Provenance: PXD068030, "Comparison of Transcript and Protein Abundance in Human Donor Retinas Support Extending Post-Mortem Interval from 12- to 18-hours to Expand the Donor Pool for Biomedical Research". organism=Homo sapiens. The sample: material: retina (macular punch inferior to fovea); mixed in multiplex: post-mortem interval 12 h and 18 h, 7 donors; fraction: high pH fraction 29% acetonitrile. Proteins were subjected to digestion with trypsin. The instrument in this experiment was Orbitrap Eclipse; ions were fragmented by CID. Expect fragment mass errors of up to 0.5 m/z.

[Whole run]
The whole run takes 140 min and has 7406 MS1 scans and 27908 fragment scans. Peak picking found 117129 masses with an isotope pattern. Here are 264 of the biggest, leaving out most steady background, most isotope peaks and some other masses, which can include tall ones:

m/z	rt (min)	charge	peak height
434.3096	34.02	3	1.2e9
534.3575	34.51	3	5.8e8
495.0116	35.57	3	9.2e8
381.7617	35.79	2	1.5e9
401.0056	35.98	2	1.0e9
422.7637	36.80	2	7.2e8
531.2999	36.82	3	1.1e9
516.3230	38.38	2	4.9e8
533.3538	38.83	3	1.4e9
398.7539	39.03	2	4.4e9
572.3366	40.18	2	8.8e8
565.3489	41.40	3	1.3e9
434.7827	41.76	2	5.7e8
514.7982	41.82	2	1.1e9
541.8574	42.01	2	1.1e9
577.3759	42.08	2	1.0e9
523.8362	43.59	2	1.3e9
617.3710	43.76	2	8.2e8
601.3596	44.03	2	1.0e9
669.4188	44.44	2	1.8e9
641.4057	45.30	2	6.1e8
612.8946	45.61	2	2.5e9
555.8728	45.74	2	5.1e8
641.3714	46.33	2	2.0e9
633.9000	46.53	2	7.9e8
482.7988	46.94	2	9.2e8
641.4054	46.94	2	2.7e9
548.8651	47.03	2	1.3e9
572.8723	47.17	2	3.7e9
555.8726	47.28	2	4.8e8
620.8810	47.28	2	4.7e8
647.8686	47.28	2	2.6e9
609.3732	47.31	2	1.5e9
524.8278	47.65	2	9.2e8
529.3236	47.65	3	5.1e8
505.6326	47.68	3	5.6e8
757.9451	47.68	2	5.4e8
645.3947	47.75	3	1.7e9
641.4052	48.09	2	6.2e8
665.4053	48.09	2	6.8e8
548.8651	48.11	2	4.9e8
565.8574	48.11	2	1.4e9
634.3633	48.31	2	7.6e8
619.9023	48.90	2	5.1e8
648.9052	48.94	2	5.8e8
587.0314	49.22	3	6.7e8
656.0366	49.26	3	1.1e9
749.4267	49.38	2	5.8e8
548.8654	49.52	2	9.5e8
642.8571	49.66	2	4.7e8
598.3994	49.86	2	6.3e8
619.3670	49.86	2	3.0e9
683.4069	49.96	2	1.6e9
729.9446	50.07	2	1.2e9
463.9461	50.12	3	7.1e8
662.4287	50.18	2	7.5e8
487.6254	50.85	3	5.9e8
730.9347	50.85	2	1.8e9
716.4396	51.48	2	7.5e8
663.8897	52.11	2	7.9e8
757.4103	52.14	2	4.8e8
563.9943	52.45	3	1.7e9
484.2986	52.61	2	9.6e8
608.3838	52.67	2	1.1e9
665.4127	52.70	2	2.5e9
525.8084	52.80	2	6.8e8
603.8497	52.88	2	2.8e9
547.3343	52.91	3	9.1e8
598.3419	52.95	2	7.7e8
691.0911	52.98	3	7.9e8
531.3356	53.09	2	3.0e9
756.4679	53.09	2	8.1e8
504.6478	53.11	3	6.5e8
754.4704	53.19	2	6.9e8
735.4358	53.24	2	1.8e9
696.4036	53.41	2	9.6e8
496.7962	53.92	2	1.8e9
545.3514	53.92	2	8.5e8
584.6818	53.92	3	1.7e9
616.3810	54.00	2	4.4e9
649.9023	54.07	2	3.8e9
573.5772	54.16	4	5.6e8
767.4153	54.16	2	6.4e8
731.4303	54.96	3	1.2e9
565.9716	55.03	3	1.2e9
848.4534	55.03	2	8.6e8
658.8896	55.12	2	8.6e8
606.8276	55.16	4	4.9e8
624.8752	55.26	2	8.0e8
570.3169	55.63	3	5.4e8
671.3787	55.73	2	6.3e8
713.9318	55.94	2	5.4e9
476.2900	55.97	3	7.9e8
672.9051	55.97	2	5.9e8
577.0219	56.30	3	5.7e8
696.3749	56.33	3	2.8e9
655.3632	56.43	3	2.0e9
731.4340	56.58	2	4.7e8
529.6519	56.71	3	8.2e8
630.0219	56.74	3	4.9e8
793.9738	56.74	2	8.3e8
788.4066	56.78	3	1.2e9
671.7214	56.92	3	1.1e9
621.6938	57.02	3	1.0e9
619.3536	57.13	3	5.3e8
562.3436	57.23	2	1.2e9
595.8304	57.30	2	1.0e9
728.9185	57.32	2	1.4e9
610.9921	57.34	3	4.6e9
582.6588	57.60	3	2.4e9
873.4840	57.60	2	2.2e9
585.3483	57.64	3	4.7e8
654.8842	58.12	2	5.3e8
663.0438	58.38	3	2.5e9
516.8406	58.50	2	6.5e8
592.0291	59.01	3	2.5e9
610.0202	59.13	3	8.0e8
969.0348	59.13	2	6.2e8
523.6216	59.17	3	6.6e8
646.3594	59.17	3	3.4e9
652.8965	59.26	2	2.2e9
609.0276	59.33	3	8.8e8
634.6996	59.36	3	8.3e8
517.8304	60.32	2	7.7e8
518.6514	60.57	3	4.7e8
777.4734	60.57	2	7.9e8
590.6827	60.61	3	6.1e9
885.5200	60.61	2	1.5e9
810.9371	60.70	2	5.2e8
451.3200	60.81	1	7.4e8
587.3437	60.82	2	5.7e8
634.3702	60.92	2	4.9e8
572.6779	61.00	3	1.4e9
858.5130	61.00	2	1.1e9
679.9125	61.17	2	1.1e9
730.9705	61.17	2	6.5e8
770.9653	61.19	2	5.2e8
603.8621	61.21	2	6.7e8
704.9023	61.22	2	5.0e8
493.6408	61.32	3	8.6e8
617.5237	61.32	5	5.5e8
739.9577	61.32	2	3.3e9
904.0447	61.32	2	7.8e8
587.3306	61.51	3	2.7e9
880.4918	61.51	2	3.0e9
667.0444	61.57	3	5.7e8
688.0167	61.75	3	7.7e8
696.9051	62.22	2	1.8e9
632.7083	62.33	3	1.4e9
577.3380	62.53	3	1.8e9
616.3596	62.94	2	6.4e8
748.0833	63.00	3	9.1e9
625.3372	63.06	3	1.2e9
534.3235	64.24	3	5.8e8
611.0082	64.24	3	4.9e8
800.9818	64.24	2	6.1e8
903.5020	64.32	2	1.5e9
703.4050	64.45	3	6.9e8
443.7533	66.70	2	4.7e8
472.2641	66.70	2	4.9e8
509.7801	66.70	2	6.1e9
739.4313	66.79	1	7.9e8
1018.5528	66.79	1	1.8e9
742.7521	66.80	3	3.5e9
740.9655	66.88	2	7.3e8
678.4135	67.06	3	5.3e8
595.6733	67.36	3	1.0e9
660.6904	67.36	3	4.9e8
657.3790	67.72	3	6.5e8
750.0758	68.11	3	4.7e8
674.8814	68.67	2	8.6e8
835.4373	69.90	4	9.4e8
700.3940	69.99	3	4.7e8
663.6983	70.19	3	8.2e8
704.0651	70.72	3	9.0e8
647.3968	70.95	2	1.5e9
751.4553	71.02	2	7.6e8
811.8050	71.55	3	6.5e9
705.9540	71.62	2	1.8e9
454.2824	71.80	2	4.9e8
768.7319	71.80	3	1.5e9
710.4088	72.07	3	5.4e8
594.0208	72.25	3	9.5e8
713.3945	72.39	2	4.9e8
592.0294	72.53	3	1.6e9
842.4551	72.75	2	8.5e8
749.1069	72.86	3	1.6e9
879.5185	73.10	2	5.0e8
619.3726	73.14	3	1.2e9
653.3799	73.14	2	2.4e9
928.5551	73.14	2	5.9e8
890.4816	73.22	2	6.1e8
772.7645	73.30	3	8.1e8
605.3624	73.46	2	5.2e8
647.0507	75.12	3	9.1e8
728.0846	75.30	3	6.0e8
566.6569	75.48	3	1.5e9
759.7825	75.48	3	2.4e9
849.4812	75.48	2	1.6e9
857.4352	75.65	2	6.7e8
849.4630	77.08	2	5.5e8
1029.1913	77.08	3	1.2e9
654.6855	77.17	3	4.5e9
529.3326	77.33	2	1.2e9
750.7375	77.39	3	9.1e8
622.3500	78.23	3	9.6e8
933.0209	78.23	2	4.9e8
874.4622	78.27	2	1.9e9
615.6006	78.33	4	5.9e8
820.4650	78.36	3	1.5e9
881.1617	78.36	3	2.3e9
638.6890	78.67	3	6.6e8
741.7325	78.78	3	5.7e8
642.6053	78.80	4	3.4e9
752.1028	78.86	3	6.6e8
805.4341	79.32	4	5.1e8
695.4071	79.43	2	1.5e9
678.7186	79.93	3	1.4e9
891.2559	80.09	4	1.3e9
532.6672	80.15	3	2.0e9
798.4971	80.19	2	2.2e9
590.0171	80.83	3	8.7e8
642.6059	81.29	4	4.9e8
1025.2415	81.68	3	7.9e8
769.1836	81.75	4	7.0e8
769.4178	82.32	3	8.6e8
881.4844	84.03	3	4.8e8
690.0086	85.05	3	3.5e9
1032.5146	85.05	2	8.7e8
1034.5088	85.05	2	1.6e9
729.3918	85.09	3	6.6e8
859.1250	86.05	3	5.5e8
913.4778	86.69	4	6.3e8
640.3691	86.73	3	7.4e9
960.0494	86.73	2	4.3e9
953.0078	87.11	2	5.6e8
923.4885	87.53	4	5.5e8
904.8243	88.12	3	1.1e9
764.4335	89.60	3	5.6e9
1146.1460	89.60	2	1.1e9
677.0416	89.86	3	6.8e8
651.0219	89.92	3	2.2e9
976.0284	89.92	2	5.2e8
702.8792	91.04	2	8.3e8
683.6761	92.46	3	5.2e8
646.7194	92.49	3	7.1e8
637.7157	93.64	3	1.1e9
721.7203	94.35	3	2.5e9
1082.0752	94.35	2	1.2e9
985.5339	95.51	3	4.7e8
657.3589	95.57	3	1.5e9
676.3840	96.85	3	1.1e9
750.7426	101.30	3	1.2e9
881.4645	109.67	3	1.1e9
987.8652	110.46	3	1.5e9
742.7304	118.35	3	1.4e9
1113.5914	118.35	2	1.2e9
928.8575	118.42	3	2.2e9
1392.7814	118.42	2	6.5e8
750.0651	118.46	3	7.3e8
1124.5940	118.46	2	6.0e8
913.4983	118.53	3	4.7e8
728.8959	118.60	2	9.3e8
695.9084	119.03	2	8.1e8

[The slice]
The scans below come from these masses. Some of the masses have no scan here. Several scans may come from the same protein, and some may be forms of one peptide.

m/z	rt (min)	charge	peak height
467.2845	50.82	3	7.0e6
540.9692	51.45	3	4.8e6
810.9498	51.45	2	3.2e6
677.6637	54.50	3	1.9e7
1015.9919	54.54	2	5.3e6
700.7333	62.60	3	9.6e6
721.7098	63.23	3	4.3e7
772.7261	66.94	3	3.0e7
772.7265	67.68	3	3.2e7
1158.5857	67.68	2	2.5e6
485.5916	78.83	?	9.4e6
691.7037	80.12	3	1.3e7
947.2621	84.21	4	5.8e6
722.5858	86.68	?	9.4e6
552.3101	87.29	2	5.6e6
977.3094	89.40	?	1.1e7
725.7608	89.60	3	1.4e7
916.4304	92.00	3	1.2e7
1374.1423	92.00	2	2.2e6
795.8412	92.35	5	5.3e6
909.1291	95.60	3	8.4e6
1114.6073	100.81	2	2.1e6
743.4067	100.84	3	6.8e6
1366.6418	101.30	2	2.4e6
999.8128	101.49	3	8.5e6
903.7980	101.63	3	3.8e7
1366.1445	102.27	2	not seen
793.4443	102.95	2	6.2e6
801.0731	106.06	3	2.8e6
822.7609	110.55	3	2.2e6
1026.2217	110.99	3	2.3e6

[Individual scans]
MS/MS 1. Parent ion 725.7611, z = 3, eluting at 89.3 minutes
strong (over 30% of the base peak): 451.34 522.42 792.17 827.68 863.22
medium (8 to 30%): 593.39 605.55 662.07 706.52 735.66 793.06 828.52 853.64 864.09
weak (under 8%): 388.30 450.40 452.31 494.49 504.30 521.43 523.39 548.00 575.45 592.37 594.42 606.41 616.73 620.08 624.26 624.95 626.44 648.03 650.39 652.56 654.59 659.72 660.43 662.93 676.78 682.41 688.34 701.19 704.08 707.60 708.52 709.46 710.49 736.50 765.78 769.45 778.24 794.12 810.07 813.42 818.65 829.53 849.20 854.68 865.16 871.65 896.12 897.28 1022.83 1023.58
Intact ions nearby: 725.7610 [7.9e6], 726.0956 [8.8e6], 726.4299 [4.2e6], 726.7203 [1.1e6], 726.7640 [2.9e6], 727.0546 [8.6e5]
Peak annotations: 451.34 y1 +K(+304.21), 522.42 y2 +A, 593.39 y3 +A, 706.52 y4 +L, 853.64 y5 +F, 654.59 b3 +(+304.21)-HLV, 769.45 b4 +D, 548.00 b7 2+ +PID, 605.55 b8 2+ +D, 662.07 b9 2+ +L, 735.66 b10 2+ +F, 792.17 b11 2+ +L, 827.68 b12 2+ +A, 863.22 b13 2+ +A, 575.45 y3-H2O, 452.31 y1 M+1, 523.39 y2 M+1, 594.42 y3 M+1, 707.60 y4 M+1, 854.68 y5 M+1
Best hit: (+304.21)-HLVDPIDDLFLAAK(+304.21)
Assignment confidence: 99%
Other candidates: nothing close
From: D-glutamate cyclase, mitochondrial (DGLUCY, Q7Z3D6)

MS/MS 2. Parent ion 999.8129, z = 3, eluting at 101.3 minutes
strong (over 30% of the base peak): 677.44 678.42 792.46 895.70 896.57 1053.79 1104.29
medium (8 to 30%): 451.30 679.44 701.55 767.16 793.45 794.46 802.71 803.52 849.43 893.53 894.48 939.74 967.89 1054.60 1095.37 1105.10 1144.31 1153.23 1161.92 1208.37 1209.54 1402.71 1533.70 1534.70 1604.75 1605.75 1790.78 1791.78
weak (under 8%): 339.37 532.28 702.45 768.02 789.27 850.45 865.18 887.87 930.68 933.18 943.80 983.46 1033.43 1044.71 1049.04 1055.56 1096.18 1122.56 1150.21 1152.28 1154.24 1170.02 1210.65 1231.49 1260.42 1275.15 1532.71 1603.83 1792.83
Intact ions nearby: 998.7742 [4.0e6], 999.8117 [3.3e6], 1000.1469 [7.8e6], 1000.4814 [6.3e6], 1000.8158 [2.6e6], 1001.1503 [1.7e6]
Peak annotations: 451.30 y1 +K(+304.21), 677.44 y3 +PE, 339.37 y3 2+, 792.46 y4 +D, 893.53 y5 +T, 849.43 b4, 701.55 b9 2+, 1532.71 b10 +M, 767.16 b10 2+, 1603.83 b11 +A, 802.71 b11 2+, 895.70 b12 2+ +W, 1122.56 b7-H2O, 678.42 y3 M+1, 850.45 b4 M+1
Best hit: (+304.21)-ENDWGFSNFMAWSEVTDPEK(+304.21)
Assignment confidence: 90%
Other candidates: nothing close
From: Ubiquitin carboxyl-terminal hydrolase 7 (USP7, Q93009)

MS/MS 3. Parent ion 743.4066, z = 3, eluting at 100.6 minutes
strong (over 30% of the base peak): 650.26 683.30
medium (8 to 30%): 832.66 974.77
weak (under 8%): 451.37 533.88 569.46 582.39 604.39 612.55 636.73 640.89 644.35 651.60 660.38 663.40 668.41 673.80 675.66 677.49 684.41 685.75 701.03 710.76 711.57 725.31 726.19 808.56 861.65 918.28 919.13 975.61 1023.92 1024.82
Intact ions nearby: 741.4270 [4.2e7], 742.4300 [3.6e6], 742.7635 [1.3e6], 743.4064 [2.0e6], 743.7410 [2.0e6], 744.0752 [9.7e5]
Peak annotations: 650.26 y12 2+, 832.66 b13 2+, 918.28 b15 2+ +GN, 974.77 b16 2+ +L
Best hit: (+304.21)-LVEGILHAPDAGWGNLVY
Assignment confidence: 99%
Other candidates: nothing close
From: TAR DNA-binding protein 43 (TARDBP, Q13148)

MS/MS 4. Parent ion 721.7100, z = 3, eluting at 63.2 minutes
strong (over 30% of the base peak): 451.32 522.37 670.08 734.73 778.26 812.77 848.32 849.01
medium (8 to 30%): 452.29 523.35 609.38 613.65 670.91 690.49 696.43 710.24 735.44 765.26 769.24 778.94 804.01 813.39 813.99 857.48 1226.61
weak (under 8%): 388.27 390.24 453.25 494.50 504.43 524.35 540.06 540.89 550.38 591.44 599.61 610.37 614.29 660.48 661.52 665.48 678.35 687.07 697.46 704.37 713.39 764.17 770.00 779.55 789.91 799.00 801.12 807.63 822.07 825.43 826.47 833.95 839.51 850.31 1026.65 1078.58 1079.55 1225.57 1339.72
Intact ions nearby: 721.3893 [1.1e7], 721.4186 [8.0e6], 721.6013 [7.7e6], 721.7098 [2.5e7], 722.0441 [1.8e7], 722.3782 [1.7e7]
Peak annotations: 451.32 y1 +K(+304.21), 522.37 y2 +A, 609.38 y3 +S, 696.43 y4 +S, 825.43 y5 +E, 1078.58 b6, 1225.57 b7 +F, 613.65 b7 2+, 670.08 b8 2+ +L, 734.73 b9 2+ +E, 778.26 b10 2+ +S, 678.35 y4-H2O, 812.77 b11-H2O 2+, 452.29 y1 M+1, 523.35 y2 M+1, 610.37 y3 M+1, 697.46 y4 M+1
Best hit: (+304.21)-QWNNC(+57.02)AFLESSAK(+304.21)
Assignment confidence: 99%
Other candidates: nothing close
From: Ras-related protein Rap-1b (RAP1B, P61224) (or a close relative)

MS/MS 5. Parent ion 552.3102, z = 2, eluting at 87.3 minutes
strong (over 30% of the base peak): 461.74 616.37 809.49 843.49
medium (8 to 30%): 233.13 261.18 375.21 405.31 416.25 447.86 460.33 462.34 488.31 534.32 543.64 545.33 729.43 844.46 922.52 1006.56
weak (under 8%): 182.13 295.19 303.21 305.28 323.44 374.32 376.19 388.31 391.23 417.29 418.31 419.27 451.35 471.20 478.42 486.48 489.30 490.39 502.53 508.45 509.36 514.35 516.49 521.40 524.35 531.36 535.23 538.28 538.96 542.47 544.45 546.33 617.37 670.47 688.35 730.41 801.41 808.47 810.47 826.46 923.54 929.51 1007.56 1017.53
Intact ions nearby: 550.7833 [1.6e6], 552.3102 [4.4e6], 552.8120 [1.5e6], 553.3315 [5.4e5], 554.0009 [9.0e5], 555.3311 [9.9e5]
Peak annotations: 391.23 y3 +ESR, 462.34 y4 +A, 418.31 b1 +(+304.21)-I, 929.51 b6, 531.36 y5-H2O, 543.64 p-H2O 2+, 419.27 b1 M+1
Best hit: (+304.21)-IHSAESR
Assignment confidence: 40%
Other candidates: (+304.21)-APSQSGPR (confidence 10%)
From: Zinc finger protein 831 (ZNF831, Q5JPB2) (or a close relative), if the peptide is right

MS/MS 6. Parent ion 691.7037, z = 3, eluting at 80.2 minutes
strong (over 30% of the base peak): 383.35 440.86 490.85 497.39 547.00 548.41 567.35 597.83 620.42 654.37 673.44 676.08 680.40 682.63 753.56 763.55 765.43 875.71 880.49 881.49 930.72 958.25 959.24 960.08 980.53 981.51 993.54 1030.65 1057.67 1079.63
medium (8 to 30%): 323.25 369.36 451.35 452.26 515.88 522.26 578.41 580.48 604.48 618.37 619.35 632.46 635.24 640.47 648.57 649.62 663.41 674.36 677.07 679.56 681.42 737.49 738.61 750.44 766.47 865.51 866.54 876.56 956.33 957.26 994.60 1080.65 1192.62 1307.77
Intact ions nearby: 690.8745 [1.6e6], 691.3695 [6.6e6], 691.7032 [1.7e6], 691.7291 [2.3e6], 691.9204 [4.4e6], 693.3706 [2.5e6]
Peak annotations: 567.35 y4, 980.53 y8, 737.49 b1 +(+304.21)-K(+304.21), 369.36 b1 2+, 865.51 b2 +Q, 1192.62 b5 +VEV, 1307.77 b6 +D, 654.37 b6 2+, 866.54 b2 M+1, 981.51 y8 M+1
Best hit: (+304.21)-K(+304.21)QVEVDAQQC(+57.02)M(+15.99)L
Assignment confidence: 95%
Other candidates: nothing close
From: Ras-related protein Rap-1b (RAP1B, P61224)

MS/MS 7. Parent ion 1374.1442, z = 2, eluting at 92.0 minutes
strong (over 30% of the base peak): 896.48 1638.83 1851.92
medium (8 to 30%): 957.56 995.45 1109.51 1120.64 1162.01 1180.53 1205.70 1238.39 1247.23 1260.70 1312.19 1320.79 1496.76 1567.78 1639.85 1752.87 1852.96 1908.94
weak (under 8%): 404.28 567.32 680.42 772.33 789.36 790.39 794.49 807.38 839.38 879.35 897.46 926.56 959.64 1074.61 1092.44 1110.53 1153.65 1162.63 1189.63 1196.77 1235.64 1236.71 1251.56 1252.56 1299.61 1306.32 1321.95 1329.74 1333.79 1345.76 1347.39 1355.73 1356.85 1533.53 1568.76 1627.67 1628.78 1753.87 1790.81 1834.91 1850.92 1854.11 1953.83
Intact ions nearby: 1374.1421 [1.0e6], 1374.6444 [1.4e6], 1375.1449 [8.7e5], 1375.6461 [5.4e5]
Peak annotations: 839.38 y7, 896.48 y8 +G, 995.45 y9 +V, 1109.51 y10 +N, 1180.53 y11 +A, 1251.56 y12 +A, 1627.67 y15 +DM(+15.99)N, 1790.81 y16 +Y, 1953.83 y17 +Y, 404.28 b1 +(+304.21)-V, 567.32 b2 +Y, 680.42 b3 +I, 794.49 b4 +N, 957.56 b5 +Y, 1120.64 b6 +Y, 1235.64 b7 +D, 1496.76 b9 +M(+15.99)N, 1567.78 b10 +A, 1638.83 b11 +A, 1752.87 b12 +N, 1851.92 b13 +V, 1908.94 b14 +G, 879.35 y8-NH3, 1092.44 y10-NH3, 1162.63 y11-H2O, 1834.91 b13-NH3, 897.46 y8 M+1, 1110.53 y10 M+1, 1236.71 b7 M+1, 1252.56 y12 M+1, 1568.76 b10 M+1, 1628.78 y15 M+1, 1639.85 b11 M+1, 1753.87 b12 M+1, 1852.96 b13 M+1
Best hit: (+304.21)-VYINYYDM(+15.99)NAANVGWNNSTFA
Assignment confidence: 99%
Other candidates: nothing close
From: Macrophage migration inhibitory factor (MIF, P14174)

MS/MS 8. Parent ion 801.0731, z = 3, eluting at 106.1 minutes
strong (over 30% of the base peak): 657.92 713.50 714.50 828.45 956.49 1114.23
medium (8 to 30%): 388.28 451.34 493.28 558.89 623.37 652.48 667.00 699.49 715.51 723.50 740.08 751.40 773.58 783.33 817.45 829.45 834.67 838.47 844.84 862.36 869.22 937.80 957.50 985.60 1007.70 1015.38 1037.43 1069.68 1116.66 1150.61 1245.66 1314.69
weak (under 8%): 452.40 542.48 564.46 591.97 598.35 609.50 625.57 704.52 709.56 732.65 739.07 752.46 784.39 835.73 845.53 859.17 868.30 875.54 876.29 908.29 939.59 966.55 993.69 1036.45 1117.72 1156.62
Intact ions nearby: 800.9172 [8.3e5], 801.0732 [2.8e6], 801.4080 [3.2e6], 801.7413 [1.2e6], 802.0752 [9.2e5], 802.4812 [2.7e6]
Peak annotations: 388.28 y3 +NVR, 713.50 y6 +PDL, 828.45 y7 +D, 956.49 y8 +Q, 1069.68 y9 +L, 1156.62 y10 +S, 875.54 y15 2+, 652.48 b3 +(+304.21)-SFI, 709.56 b4 +G, 838.47 b5 +E, 985.60 b6 +F, 493.28 b6 2+, 1116.66 b7 +M, 1245.66 b8 +E, 623.37 b8 2+, 667.00 b9 2+ +S, 723.50 b10 2+ +L, 844.84 b12 2+ +QD, 1007.70 b15 2+ +PDL, 1114.23 b17 2+ +NV, 598.35 y5-H2O, 773.58 y13-H2O 2+, 1314.69 b9-H2O, 657.92 b9-H2O 2+, 714.50 b10-H2O 2+, 829.45 y7 M+1, 957.50 y8 M+1, 1117.72 b7 M+1
Best hit: (+304.21)-SFIGEFMESLQDPDLNVR
Assignment confidence: 99%
Other candidates: nothing close
From: Cullin-associated NEDD8-dissociated protein 2 (CAND2, O75155)

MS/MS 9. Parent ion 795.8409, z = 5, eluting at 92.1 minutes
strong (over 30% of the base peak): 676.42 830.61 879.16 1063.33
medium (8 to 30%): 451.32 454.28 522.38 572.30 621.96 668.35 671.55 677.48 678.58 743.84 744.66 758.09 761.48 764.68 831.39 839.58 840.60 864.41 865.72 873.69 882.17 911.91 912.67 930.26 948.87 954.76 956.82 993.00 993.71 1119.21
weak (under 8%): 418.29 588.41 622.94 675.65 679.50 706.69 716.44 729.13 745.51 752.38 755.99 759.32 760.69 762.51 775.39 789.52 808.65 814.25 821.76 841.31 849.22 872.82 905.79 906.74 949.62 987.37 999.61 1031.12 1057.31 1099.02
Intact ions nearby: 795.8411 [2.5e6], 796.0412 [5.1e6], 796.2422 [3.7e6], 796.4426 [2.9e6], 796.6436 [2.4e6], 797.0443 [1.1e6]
Peak annotations: 451.32 y1 +K(+304.21), 588.41 y2 +H, 572.30 y7 2+, 678.58 y9 2+ +LV, 865.72 y12 2+ +NEM, 930.26 y13 2+ +E, 764.68 y14 3+ +K(+304.21), 840.60 y16 3+ +ID, 879.16 y17 3+ +D, 954.76 y19 3+ +QV, 993.00 y20 3+ +D, 1063.33 y22 3+ +PL, 418.29 b1 +(+304.21)-I, 676.42 b3 +EE, 789.52 b4 +I, 999.61 b6 +PL, 761.48 a4, 621.96 y8 2+ or b8 2+, 677.48 b3 M+1
Best hit: (+304.21)-IEEIPLDQVDIDK(+304.21)ENEMLVTVAHFHK(+304.21)
Assignment confidence: 99%
Other candidates: nothing close
From: Ubiquitin carboxyl-terminal hydrolase 7 (USP7, Q93009)

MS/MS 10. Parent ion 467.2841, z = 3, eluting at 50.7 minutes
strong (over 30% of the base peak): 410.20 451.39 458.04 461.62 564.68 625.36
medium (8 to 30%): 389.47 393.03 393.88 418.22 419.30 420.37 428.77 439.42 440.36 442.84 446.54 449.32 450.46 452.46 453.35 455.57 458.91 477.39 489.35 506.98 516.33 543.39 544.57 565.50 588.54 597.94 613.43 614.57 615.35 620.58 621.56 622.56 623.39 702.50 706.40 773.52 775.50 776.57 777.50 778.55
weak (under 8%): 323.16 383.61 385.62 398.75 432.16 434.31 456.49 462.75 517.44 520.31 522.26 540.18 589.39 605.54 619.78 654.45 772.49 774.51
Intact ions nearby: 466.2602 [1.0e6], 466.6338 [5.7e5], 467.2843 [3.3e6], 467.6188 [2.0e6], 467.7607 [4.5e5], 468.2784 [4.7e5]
Peak annotations: nothing assigned
Best hit: not identified

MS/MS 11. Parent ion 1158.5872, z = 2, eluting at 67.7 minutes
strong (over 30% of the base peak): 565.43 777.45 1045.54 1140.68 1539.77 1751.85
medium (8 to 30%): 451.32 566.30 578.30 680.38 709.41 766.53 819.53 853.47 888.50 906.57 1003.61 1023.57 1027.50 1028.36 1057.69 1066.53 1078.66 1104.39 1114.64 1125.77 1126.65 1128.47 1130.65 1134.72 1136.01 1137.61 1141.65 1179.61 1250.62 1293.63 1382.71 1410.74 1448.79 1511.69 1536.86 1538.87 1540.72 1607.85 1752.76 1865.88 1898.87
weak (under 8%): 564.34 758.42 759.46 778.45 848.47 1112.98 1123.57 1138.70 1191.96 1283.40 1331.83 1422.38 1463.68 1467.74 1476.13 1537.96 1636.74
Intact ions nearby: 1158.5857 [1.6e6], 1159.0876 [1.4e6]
Peak annotations: 451.32 y1 +K(+304.21), 565.43 y2 +N, 680.38 y3 +N(+0.98), 777.45 y4 +P, 906.57 y5 +E, 1066.53 y6 +C(+57.02), 1179.61 y7 +L, 1293.63 y8 +N, 1463.68 y10 +GL, 1607.85 y12 +GS, 1898.87 y14 +C(+57.02)M, 578.30 b2 +(+304.21)-LC(+57.02), 709.41 b3 +M, 766.53 b4 +G, 853.47 b5 +S, 1023.57 b7 +GL, 1137.61 b8 +N, 1250.62 b9 +L, 1410.74 b10 +C(+57.02), 1539.77 b11 +E, 1636.74 b12 +P, 1751.85 b13 +N(+0.98), 1865.88 b14 +N, 759.46 y4-H2O, 888.50 y5-H2O, 1382.71 a10, 566.30 y2 M+1, 778.45 y4 M+1, 1138.70 b8 M+1, 1540.72 b11 M+1, 1752.76 b13 M+1
Best hit: (+304.21)-LC(+57.02)MGSGLNLC(+57.02)EPN(+0.98)NK(+304.21)
Assignment confidence: 90%
Other candidates: (+304.21)-LC(+57.02)MGSGLNLC(+57.02)EPNN(+0.98)K(+304.21) (confidence 5%)
From: Serotransferrin (TF, P02787)

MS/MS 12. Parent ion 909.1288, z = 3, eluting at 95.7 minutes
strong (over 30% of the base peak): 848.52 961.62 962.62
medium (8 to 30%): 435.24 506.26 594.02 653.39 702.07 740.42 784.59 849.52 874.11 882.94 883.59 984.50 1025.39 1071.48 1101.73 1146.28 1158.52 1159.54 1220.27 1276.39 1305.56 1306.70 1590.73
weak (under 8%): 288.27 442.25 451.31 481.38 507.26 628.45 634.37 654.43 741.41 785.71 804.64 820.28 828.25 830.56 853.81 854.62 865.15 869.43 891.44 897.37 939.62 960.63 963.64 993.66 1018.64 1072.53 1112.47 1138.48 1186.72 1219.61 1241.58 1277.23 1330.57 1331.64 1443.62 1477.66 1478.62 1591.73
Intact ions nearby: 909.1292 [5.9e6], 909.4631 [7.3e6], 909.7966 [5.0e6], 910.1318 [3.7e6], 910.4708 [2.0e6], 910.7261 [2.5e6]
Peak annotations: 288.27 y2 +IR, 435.24 y3 +M(+15.99), 506.26 y4 +A, 653.39 y5 +F, 740.42 y6 +S, 869.43 y7 +E, 984.50 y8 +D, 1071.48 y9 +S, 1158.52 y10 +S, 1305.56 y11 +F, 882.94 y16 2+, 939.62 y17 2+ +L, 634.37 b3 +(+304.21)-ETV, 848.52 b5 +TI, 961.62 b6 +L, 1186.72 b9 +PGA, 594.02 b9 2+, 784.59 b12 2+ +SFF, 993.66 b16 2+, 1146.28 b19 2+ +SFA, 1219.61 b20 2+ +M(+15.99), 1276.39 b21 2+ +I, 874.11 y16-H2O 2+, 830.56 b5-H2O, 702.07 b11-H2O 2+, 1101.73 b18-H2O 2+, 654.43 y5 M+1, 741.41 y6 M+1, 849.52 b5 M+1, 962.62 b6 M+1, 1072.53 y9 M+1, 1159.54 y10 M+1, 1306.70 y11 M+1
Best hit: (+304.21)-ETVTILPGASFFSSDESFAM(+15.99)IR
Assignment confidence: 99%
Other candidates: nothing close
From: Succinyl-CoA:3-ketoacid coenzyme A transferase 1, mitochondrial (OXCT1, P55809)

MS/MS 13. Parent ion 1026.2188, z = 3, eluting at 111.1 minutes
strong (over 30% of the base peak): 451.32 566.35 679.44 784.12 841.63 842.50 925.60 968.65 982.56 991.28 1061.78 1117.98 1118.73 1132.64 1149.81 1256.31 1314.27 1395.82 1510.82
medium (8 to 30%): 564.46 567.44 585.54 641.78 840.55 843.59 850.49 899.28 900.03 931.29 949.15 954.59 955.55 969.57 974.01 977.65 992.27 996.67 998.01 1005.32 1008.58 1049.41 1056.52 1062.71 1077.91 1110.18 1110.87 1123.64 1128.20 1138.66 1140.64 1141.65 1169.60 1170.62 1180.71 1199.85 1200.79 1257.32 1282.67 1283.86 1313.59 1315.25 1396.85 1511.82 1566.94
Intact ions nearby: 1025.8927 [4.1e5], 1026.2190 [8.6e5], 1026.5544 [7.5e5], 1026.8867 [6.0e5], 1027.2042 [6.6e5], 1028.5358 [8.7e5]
Peak annotations: 451.32 y1 +K(+304.21), 566.35 y2 +D, 679.44 y3 +L, 842.50 y4 +Y, 955.55 y5 +I, 1140.64 y7 +NA, 1566.94 y11, 784.12 y11 2+, 841.63 y12 2+ +D, 954.59 y14 2+ +LL, 1056.52 b6, 1169.60 b7 +L, 1282.67 b8 +L, 1395.82 b9 +L, 1510.82 b10 +D, 1061.78 b16 2+, 1117.98 b17 2+ +I, 1199.85 b18 2+ +Y, 1256.31 b19 2+ +L, 1313.59 b20 2+ +D, 1008.58 y6-H2O, 1123.64 y7-NH3, 567.44 y2 M+1, 843.59 y4 M+1, 1141.65 y7 M+1, 1170.62 b7 M+1, 1396.85 b9 M+1, 1511.82 b10 M+1
Best hit: (+304.21)-LDMNYDLLLDPSEINAIYLDK(+304.21)
Assignment confidence: 99%
Other candidates: nothing close
From: Testican-1 (SPOCK1, Q08629)

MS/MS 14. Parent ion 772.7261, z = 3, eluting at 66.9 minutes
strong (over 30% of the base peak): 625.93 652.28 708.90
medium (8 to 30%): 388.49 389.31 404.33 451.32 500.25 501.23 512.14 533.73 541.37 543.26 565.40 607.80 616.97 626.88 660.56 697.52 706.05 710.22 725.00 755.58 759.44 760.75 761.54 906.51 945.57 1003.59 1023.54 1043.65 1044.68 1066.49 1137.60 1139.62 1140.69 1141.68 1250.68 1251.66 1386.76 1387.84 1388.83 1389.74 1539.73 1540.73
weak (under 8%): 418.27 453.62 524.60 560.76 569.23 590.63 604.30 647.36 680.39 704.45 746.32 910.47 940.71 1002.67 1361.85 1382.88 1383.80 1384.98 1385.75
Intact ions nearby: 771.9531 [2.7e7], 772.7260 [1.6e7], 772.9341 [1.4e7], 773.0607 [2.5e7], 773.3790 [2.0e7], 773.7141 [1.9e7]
The same neutral mass as scan 11, at another charge. Shared peaks include that scan's b8, b9, b11, y1, y2, y3, y5 and y6.
Peak annotations: 451.32 y1 +K(+304.21), 565.40 y2 +N, 680.39 y3 +N(+0.98), 389.31 y4 2+ +P, 906.51 y5 +E, 453.62 y5 2+, 1066.49 y6 +C(+57.02), 533.73 y6 2+, 590.63 y7 2+ +L, 647.36 y8 2+ +N, 418.27 b1 +(+304.21)-L, 910.47 b6, 1023.54 b7 +L, 512.14 b7 2+, 1137.60 b8 +N, 569.23 b8 2+, 1250.68 b9 +L, 625.93 b9 2+, 706.05 b10 2+ +C(+57.02), 1539.73 b11 +E, 759.44 y4-H2O, 1389.74 y9-NH3, 616.97 b9-H2O 2+, 1251.66 b9 M+1, 1540.73 b11 M+1
Best hit: (+304.21)-LC(+57.02)MGSGLNLC(+57.02)EPN(+0.98)NK(+304.21)
Assignment confidence: 90%
Other candidates: (+304.21)-LC(+57.02)MGSGLNLC(+57.02)EPNN(+0.98)K(+304.21) (confidence 10%)
From: Serotransferrin (TF, P02787)

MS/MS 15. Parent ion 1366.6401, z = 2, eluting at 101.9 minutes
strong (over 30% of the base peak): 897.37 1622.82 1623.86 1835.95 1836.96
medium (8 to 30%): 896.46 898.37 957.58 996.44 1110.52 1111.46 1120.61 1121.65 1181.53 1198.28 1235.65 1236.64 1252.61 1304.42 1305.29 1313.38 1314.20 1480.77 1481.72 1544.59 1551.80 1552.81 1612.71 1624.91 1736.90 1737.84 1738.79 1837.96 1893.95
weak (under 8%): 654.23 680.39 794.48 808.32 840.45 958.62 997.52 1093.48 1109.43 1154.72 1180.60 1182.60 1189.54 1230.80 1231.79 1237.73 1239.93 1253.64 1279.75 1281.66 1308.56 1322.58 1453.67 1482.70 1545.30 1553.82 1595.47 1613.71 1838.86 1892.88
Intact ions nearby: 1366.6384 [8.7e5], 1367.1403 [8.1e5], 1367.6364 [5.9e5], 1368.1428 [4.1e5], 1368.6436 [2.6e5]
Peak annotations: 654.23 y6, 840.45 y7 +W, 897.37 y8 +G, 996.44 y9 +V, 1110.52 y10 +N, 1181.53 y11 +A, 1252.61 y12 +A, 1612.71 y15 +DMN, 680.39 b3 +(+304.21)-VYI, 794.48 b4 +N, 957.58 b5 +Y, 1120.61 b6 +Y, 1235.65 b7 +D, 1480.77 b9 +MN, 1551.80 b10 +A, 1622.82 b11 +A, 1736.90 b12 +N, 1835.95 b13 +V, 1892.88 b14 +G, 1093.48 y10-NH3, 898.37 y8 M+1, 958.62 b5 M+1, 997.52 y9 M+1, 1111.46 y10 M+1, 1121.65 b6 M+1, 1182.60 y11 M+1, 1236.64 b7 M+1, 1253.64 y12 M+1, 1481.72 b9 M+1, 1552.81 b10 M+1, 1613.71 y15 M+1, 1623.86 b11 M+1
Best hit: (+304.21)-VYINYYDMNAANVGWN(+0.98)NSTFA
Assignment confidence: 45%
Other candidates: (+304.21)-VYINYYDMNAANVGWNN(+0.98)STFA (confidence 45%)
From: Macrophage migration inhibitory factor (MIF, P14174)

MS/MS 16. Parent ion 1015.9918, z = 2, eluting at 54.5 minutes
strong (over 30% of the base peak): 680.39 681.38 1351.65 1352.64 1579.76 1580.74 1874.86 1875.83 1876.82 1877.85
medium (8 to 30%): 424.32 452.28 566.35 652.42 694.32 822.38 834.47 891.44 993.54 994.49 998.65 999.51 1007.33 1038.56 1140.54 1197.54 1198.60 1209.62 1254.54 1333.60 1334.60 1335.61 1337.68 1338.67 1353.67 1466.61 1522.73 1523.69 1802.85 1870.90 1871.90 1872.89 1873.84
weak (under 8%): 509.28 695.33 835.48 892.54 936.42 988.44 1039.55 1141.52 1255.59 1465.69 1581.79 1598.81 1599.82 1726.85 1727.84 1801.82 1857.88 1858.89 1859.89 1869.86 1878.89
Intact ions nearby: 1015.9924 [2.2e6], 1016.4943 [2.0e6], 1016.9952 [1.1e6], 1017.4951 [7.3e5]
Peak annotations: 694.32 y7, 822.38 y8 +Q, 936.42 y9 +N, 993.54 y10 +G, 1140.54 y11 +F, 1197.54 y12 +G, 1254.54 y13 +G, 1351.65 y14 +P, 1465.69 y15 +N, 1522.73 y16 +G, 1579.76 y17 +G, 452.28 b1 +(+304.21)-F, 509.28 b2 +G, 566.35 b3 +G, 680.39 b4 +N, 834.47 b6 +PG, 891.44 b7 +G, 1038.56 b8 +F, 1209.62 b10 +GN, 1337.68 b11 +Q, 1598.81 b14 +GGF, 1333.60 y14-H2O, 1334.60 y14-NH3, 1580.74 b14-H2O, 424.32 a1, 652.42 a4, 1007.33 p-H2O 2+, 681.38 b4 M+1, 695.33 y7 M+1, 835.48 b6 M+1, 892.54 b7 M+1, 994.49 y10 M+1, 1039.55 b8 M+1, 1141.52 y11 M+1, 1198.60 y12 M+1, 1255.59 y13 M+1, 1335.61 y14-NH3 M+1, 1338.67 b11 M+1, 1352.64 y14 M+1, 1523.69 y16 M+1, 1599.82 b14 M+1
Best hit: (+304.21)-FGGNPGGFGNQGGFGNSR
Assignment confidence: 99%
Other candidates: nothing close
From: TAR DNA-binding protein 43 (TARDBP, Q13148)

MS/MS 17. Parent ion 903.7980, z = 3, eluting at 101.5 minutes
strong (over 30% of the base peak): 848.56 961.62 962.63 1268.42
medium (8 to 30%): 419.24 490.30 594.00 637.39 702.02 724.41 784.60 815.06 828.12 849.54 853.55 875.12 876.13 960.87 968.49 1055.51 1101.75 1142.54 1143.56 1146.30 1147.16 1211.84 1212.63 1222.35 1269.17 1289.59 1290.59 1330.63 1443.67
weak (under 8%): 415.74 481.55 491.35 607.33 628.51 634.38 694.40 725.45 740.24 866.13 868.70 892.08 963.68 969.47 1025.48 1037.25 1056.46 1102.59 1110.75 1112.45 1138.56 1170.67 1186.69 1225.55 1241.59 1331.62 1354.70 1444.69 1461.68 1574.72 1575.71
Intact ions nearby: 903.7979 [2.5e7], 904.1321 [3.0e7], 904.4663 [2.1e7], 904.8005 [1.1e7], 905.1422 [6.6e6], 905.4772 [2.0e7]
Compared with scan 12, the neutral mass is about 15.99 Da lighter. Recurring here: that scan's b3, b5, b6, b9, b9 2+, b12 2+ and b19 2+. Shifted by that mass, divided by the ion's charge: scan 12's b20 2+ to 1211.84, b21 2+ to 1268.42, y3 to 419.24, y4 to 490.30, y5 to 637.39.
Peak annotations: 419.24 y3 +MIR, 490.30 y4 +A, 637.39 y5 +F, 724.41 y6 +S, 853.55 y7 +E, 968.49 y8 +D, 1055.51 y9 +S, 1142.54 y10 +S, 1289.59 y11 +F, 875.12 y16 2+, 1138.56 y21 2+, 634.38 b3 +(+304.21)-ETV, 848.56 b5 +TI, 961.62 b6 +L, 1186.69 b9 +PGA, 594.00 b9 2+, 784.60 b12 2+ +SFF, 828.12 b13 2+ +S, 1037.25 b17 2+, 1110.75 b18 2+ +F, 1146.30 b19 2+ +A, 1211.84 b20 2+ +M, 1268.42 b21 2+ +I, 702.02 b11-H2O 2+, 1101.75 b18-H2O 2+, 491.35 y4 M+1, 725.45 y6 M+1, 849.54 b5 M+1, 962.63 b6 M+1, 969.47 y8 M+1, 1056.46 y9 M+1, 1143.56 y10 M+1, 1290.59 y11 M+1
Best hit: (+304.21)-ETVTILPGASFFSSDESFAMIR
Assignment confidence: 99%
Other candidates: nothing close
From: Succinyl-CoA:3-ketoacid coenzyme A transferase 1, mitochondrial (OXCT1, P55809)

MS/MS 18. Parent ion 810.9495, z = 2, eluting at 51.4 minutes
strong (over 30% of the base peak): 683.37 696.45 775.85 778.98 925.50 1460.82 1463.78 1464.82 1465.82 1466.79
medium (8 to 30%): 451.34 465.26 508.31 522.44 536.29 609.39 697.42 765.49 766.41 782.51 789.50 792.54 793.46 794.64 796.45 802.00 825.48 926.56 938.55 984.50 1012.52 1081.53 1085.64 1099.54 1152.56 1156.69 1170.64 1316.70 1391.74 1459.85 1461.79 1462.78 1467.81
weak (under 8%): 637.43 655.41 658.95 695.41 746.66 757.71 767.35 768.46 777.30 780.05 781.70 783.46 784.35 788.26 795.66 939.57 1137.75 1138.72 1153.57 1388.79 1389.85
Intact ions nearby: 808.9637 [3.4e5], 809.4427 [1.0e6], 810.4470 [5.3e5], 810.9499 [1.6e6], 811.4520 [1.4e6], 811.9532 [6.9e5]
Against scan 4, the neutral mass is about 542.22 Da lighter. Shared peaks include scan 4's y1, y2, y3, y4 and y5. Shifted by that mass: that scan's b6 to 536.29 (b2 here), b7 to 683.37 (b3 here).
Peak annotations: 451.34 y1 +K(+304.21), 522.44 y2 +A, 609.39 y3 +S, 696.45 y4 +S, 825.48 y5 +E, 938.55 y6 +L, 1085.64 y7 +F, 1156.69 y8 +A, 465.26 b1 +(+304.21)-C(+57.02), 536.29 b2 +A, 683.37 b3 +F, 796.45 b4 +L, 925.50 b5 +E, 1012.52 b6 +S, 1099.54 b7 +S, 1170.64 b8 +A, 1081.53 b7-H2O, 1152.56 b8-H2O, 508.31 a2, 655.41 a3, 984.50 a6, 802.00 p-H2O 2+, 697.42 y4 M+1, 926.56 b5 M+1, 939.57 y6 M+1, 1153.57 b8-H2O M+1
Best hit: (+304.21)-C(+57.02)AFLESSAK(+304.21)
Assignment confidence: 99%
Other candidates: nothing close
From: Ras-related protein Rap-1b (RAP1B, P61224) (or a close relative)

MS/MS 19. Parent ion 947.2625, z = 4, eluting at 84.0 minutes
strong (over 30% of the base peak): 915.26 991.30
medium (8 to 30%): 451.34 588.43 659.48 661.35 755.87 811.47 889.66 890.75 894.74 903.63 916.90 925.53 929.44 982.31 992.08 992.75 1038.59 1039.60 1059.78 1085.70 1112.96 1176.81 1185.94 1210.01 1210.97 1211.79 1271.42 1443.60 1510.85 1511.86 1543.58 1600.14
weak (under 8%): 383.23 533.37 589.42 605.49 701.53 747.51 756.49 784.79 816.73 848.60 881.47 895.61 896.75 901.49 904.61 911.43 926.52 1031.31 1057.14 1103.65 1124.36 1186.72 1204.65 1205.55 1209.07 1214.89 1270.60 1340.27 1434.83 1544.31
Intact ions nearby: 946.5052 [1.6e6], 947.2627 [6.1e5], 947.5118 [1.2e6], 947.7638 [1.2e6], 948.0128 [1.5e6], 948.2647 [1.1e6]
Peak annotations: 451.34 y1 +K(+304.21), 588.43 y2 +H, 701.53 y3 +I, 901.49 y5 +EA, 991.30 y16 2+, 661.35 y16 3+, 1059.78 y17 2+ +H, 916.90 y23 3+, 992.75 y25 3+ +NI, 533.37 b2 +(+304.21)-LD, 811.47 b4 +YN(+0.98), 925.53 b5 +N, 1038.59 b6 +I, 1434.83 b10, 903.63 b13 2+ +FSH, 1057.14 b16 2+ +PPI, 1085.70 b17 2+ +G, 1185.94 b19 2+ +TV, 1270.60 b21 2+ +GL, 1443.60 b24 2+ +TED, 1543.58 b26 2+ +EA, 1600.14 b27 2+ +I, 1112.96 b28 3+ +H, 982.31 y16-H2O 2+, 1176.81 y19 2+ or b19-H2O 2+, 589.42 y2 M+1, 926.52 b5 M+1, 1039.60 b6 M+1
Best hit: (+304.21)-LDYN(+0.98)NIPTVVFSHPPIGTVGLTEDEAIHK(+304.21)
Assignment confidence: 80%
Other candidates: (+304.21)-LDYNN(+0.98)IPTVVFSHPPIGTVGLTEDEAIHK(+304.21) (confidence 15%)
From: Glutathione reductase, mitochondrial (GSR, P00390)

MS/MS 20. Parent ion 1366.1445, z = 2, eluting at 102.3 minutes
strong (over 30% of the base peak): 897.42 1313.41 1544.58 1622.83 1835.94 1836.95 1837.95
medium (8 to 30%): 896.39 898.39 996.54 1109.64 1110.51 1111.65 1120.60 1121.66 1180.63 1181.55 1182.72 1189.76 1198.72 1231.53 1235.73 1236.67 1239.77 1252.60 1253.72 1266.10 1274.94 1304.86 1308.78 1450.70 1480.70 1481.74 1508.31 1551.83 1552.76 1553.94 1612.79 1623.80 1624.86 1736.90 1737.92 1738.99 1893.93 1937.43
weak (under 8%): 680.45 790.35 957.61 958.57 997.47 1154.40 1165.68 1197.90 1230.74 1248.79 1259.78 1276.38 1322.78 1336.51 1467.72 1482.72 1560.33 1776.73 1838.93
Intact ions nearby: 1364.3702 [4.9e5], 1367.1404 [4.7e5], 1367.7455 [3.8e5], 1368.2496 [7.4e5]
Relative to scan 7, the neutral mass is about 16.00 Da lighter. The peaks in common include scan 7's b3, b5, b6, b7, y8, y10 and y11. Moved by the same mass: that scan's b9 to 1480.70, b10 to 1551.83, b11 to 1622.83, b12 to 1736.90, b13 to 1835.94.
Peak annotations: 896.39 y8, 1109.64 y10 +NV, 1180.63 y11 +A, 680.45 b3 +(+304.21)-VYI, 957.61 b5 +NY, 1120.60 b6 +Y, 1235.73 b7 +D, 1480.70 b9 +MN, 1551.83 b10 +A, 1622.83 b11 +A, 1736.90 b12 +N, 1835.94 b13 +V, 1121.66 b6 M+1, 1236.67 b7 M+1, 1481.74 b9 M+1, 1552.76 b10 M+1, 1623.80 b11 M+1, 1737.92 b12 M+1
Best hit: (+304.21)-VYINYYDMNAANVGWNNSTFA
Assignment confidence: 99%
Other candidates: nothing close
From: Macrophage migration inhibitory factor (MIF, P14174)

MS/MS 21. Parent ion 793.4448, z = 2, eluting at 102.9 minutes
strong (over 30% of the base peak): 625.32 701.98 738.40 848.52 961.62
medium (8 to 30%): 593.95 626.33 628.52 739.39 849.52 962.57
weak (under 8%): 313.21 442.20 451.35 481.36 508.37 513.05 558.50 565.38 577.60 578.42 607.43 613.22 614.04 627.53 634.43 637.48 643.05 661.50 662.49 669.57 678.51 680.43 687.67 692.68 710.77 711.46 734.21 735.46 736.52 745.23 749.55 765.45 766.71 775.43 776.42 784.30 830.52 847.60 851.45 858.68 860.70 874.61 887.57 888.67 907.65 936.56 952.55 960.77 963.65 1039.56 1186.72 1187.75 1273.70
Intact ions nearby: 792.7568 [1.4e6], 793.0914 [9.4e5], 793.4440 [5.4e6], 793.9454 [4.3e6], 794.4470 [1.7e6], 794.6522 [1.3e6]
Relative to scan 17, the neutral mass is about 1123.50 Da lighter. Shared peaks include that scan's b3, b5, b6 and b9.
Peak annotations: 313.21 y2 +FF, 625.32 y6, 738.40 y7 +L, 851.45 y8 +I, 952.55 y9 +T, 634.43 b3 +(+304.21)-ETV, 735.46 b4 +T, 848.52 b5 +I, 961.62 b6 +L, 1186.72 b9 +PGA, 1273.70 b10 +S, 607.43 y6-H2O, 830.52 b5-H2O, 626.33 y6 M+1, 739.39 y7 M+1, 849.52 b5 M+1, 962.57 b6 M+1, 1187.75 b9 M+1
Best hit: (+304.21)-ETVTILPGASFF
Assignment confidence: 99%
Other candidates: nothing close
From: Succinyl-CoA:3-ketoacid coenzyme A transferase 1, mitochondrial (OXCT1, P55809)

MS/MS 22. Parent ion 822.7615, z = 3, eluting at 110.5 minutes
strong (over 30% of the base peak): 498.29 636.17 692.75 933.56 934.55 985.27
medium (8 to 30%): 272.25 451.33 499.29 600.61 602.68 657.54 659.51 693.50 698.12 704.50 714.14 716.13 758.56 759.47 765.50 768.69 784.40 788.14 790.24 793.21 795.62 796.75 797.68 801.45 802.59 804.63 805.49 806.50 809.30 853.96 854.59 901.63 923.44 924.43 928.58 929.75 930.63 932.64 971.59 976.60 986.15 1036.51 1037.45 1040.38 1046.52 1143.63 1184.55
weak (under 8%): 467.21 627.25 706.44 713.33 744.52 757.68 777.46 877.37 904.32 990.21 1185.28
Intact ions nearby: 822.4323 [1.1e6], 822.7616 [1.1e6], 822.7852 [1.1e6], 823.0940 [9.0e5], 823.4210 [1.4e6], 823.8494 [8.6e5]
Peak annotations: 272.25 y2 +PR, 498.29 y4 +PE, 877.37 y7 +C(+47.98)DL, 1040.38 y8 +Y, 706.44 b4, 933.56 b6 +NI, 467.21 b6 2+, 1143.63 b8 +PI, 657.54 b10 2+ +GL, 714.14 b11 2+ +L, 795.62 b12 2+ +Y, 928.58 b14 2+ +C(+47.98)D, 985.27 b15 2+ +L, 499.29 y4 M+1, 934.55 b6 M+1
Best hit: (+304.21)-SAGWNIPIGLLYC(+47.98)DLPEPR
Assignment confidence: 35%
Other candidates: nothing close
From: Serotransferrin (TF, P02787), if the peptide is right

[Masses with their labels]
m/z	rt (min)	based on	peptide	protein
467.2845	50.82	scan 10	unassigned	-
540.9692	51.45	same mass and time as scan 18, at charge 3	(+304.21)-C(+57.02)AFLESSAK(+304.21)	RAP1B (or a close relative)
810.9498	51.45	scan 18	(+304.21)-C(+57.02)AFLESSAK(+304.21)	RAP1B (or a close relative)
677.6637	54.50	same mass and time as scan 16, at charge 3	(+304.21)-FGGNPGGFGNQGGFGNSR	TARDBP
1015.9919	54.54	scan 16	(+304.21)-FGGNPGGFGNQGGFGNSR	TARDBP
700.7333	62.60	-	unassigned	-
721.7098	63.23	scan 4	(+304.21)-QWNNC(+57.02)AFLESSAK(+304.21)	RAP1B (or a close relative)
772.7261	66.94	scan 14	(+304.21)-LC(+57.02)MGSGLNLC(+57.02)EPN(+0.98)NK(+304.21) (site uncertain)	TF
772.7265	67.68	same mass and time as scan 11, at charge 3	(+304.21)-LC(+57.02)MGSGLNLC(+57.02)EPN(+0.98)NK(+304.21) (site uncertain)	TF
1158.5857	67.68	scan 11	(+304.21)-LC(+57.02)MGSGLNLC(+57.02)EPN(+0.98)NK(+304.21) (site uncertain)	TF
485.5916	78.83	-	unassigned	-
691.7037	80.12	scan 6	(+304.21)-K(+304.21)QVEVDAQQC(+57.02)M(+15.99)L	RAP1B
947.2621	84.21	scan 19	(+304.21)-LDYN(+0.98)NIPTVVFSHPPIGTVGLTEDEAIHK(+304.21) (site uncertain)	GSR
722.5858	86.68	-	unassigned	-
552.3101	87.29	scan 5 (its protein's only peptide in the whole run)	(+304.21)-IHSAESR (only a guess)	ZNF831 (or a close relative), if the peptide is right (rests on one peptide)
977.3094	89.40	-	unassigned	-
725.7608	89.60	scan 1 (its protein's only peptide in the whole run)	(+304.21)-HLVDPIDDLFLAAK(+304.21)	DGLUCY (rests on one peptide)
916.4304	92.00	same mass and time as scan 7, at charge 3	(+304.21)-VYINYYDM(+15.99)NAANVGWNNSTFA	MIF
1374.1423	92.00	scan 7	(+304.21)-VYINYYDM(+15.99)NAANVGWNNSTFA	MIF
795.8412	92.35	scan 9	(+304.21)-IEEIPLDQVDIDK(+304.21)ENEMLVTVAHFHK(+304.21)	USP7
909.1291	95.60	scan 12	(+304.21)-ETVTILPGASFFSSDESFAM(+15.99)IR	OXCT1
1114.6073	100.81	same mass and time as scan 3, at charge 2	(+304.21)-LVEGILHAPDAGWGNLVY	TARDBP
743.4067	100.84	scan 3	(+304.21)-LVEGILHAPDAGWGNLVY	TARDBP
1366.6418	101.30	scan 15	(+304.21)-VYINYYDMNAANVGWN(+0.98)NSTFA (site uncertain)	MIF
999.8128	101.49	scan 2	(+304.21)-ENDWGFSNFMAWSEVTDPEK(+304.21)	USP7
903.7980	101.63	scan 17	(+304.21)-ETVTILPGASFFSSDESFAMIR	OXCT1
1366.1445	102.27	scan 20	(+304.21)-VYINYYDMNAANVGWNNSTFA	MIF
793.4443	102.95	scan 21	(+304.21)-ETVTILPGASFF	OXCT1
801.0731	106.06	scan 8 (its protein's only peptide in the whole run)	(+304.21)-SFIGEFMESLQDPDLNVR	CAND2 (rests on one peptide)
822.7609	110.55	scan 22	(+304.21)-SAGWNIPIGLLYC(+47.98)DLPEPR (only a guess)	TF, if the peptide is right
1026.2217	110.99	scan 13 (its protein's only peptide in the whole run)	(+304.21)-LDMNYDLLLDPSEINAIYLDK(+304.21)	SPOCK1 (rests on one peptide)

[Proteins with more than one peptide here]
- Scans 2 and 9: 2 peptides of Ubiquitin carboxyl-terminal hydrolase 7 (USP7, Q93009). These scans cover residues 162-181 and 972-997 of its 1102 residues.
- Scans 3 and 16: 2 peptides of TAR DNA-binding protein 43 (TARDBP, Q13148). These scans cover residues 56-73 and 276-293 of its 414 residues.
- Scans 4, 6 and 18: 3 peptides of Ras-related protein Rap-1b (RAP1B, P61224). These scans cover residues 42-53 and 137-149 of its 184 residues. 2 of the peptides could also come from a close relative.
- Scans 12, 17 and 21: 2 peptides of Succinyl-CoA:3-ketoacid coenzyme A transferase 1, mitochondrial (OXCT1, P55809). These scans cover residues 369-390 of its 520 residues.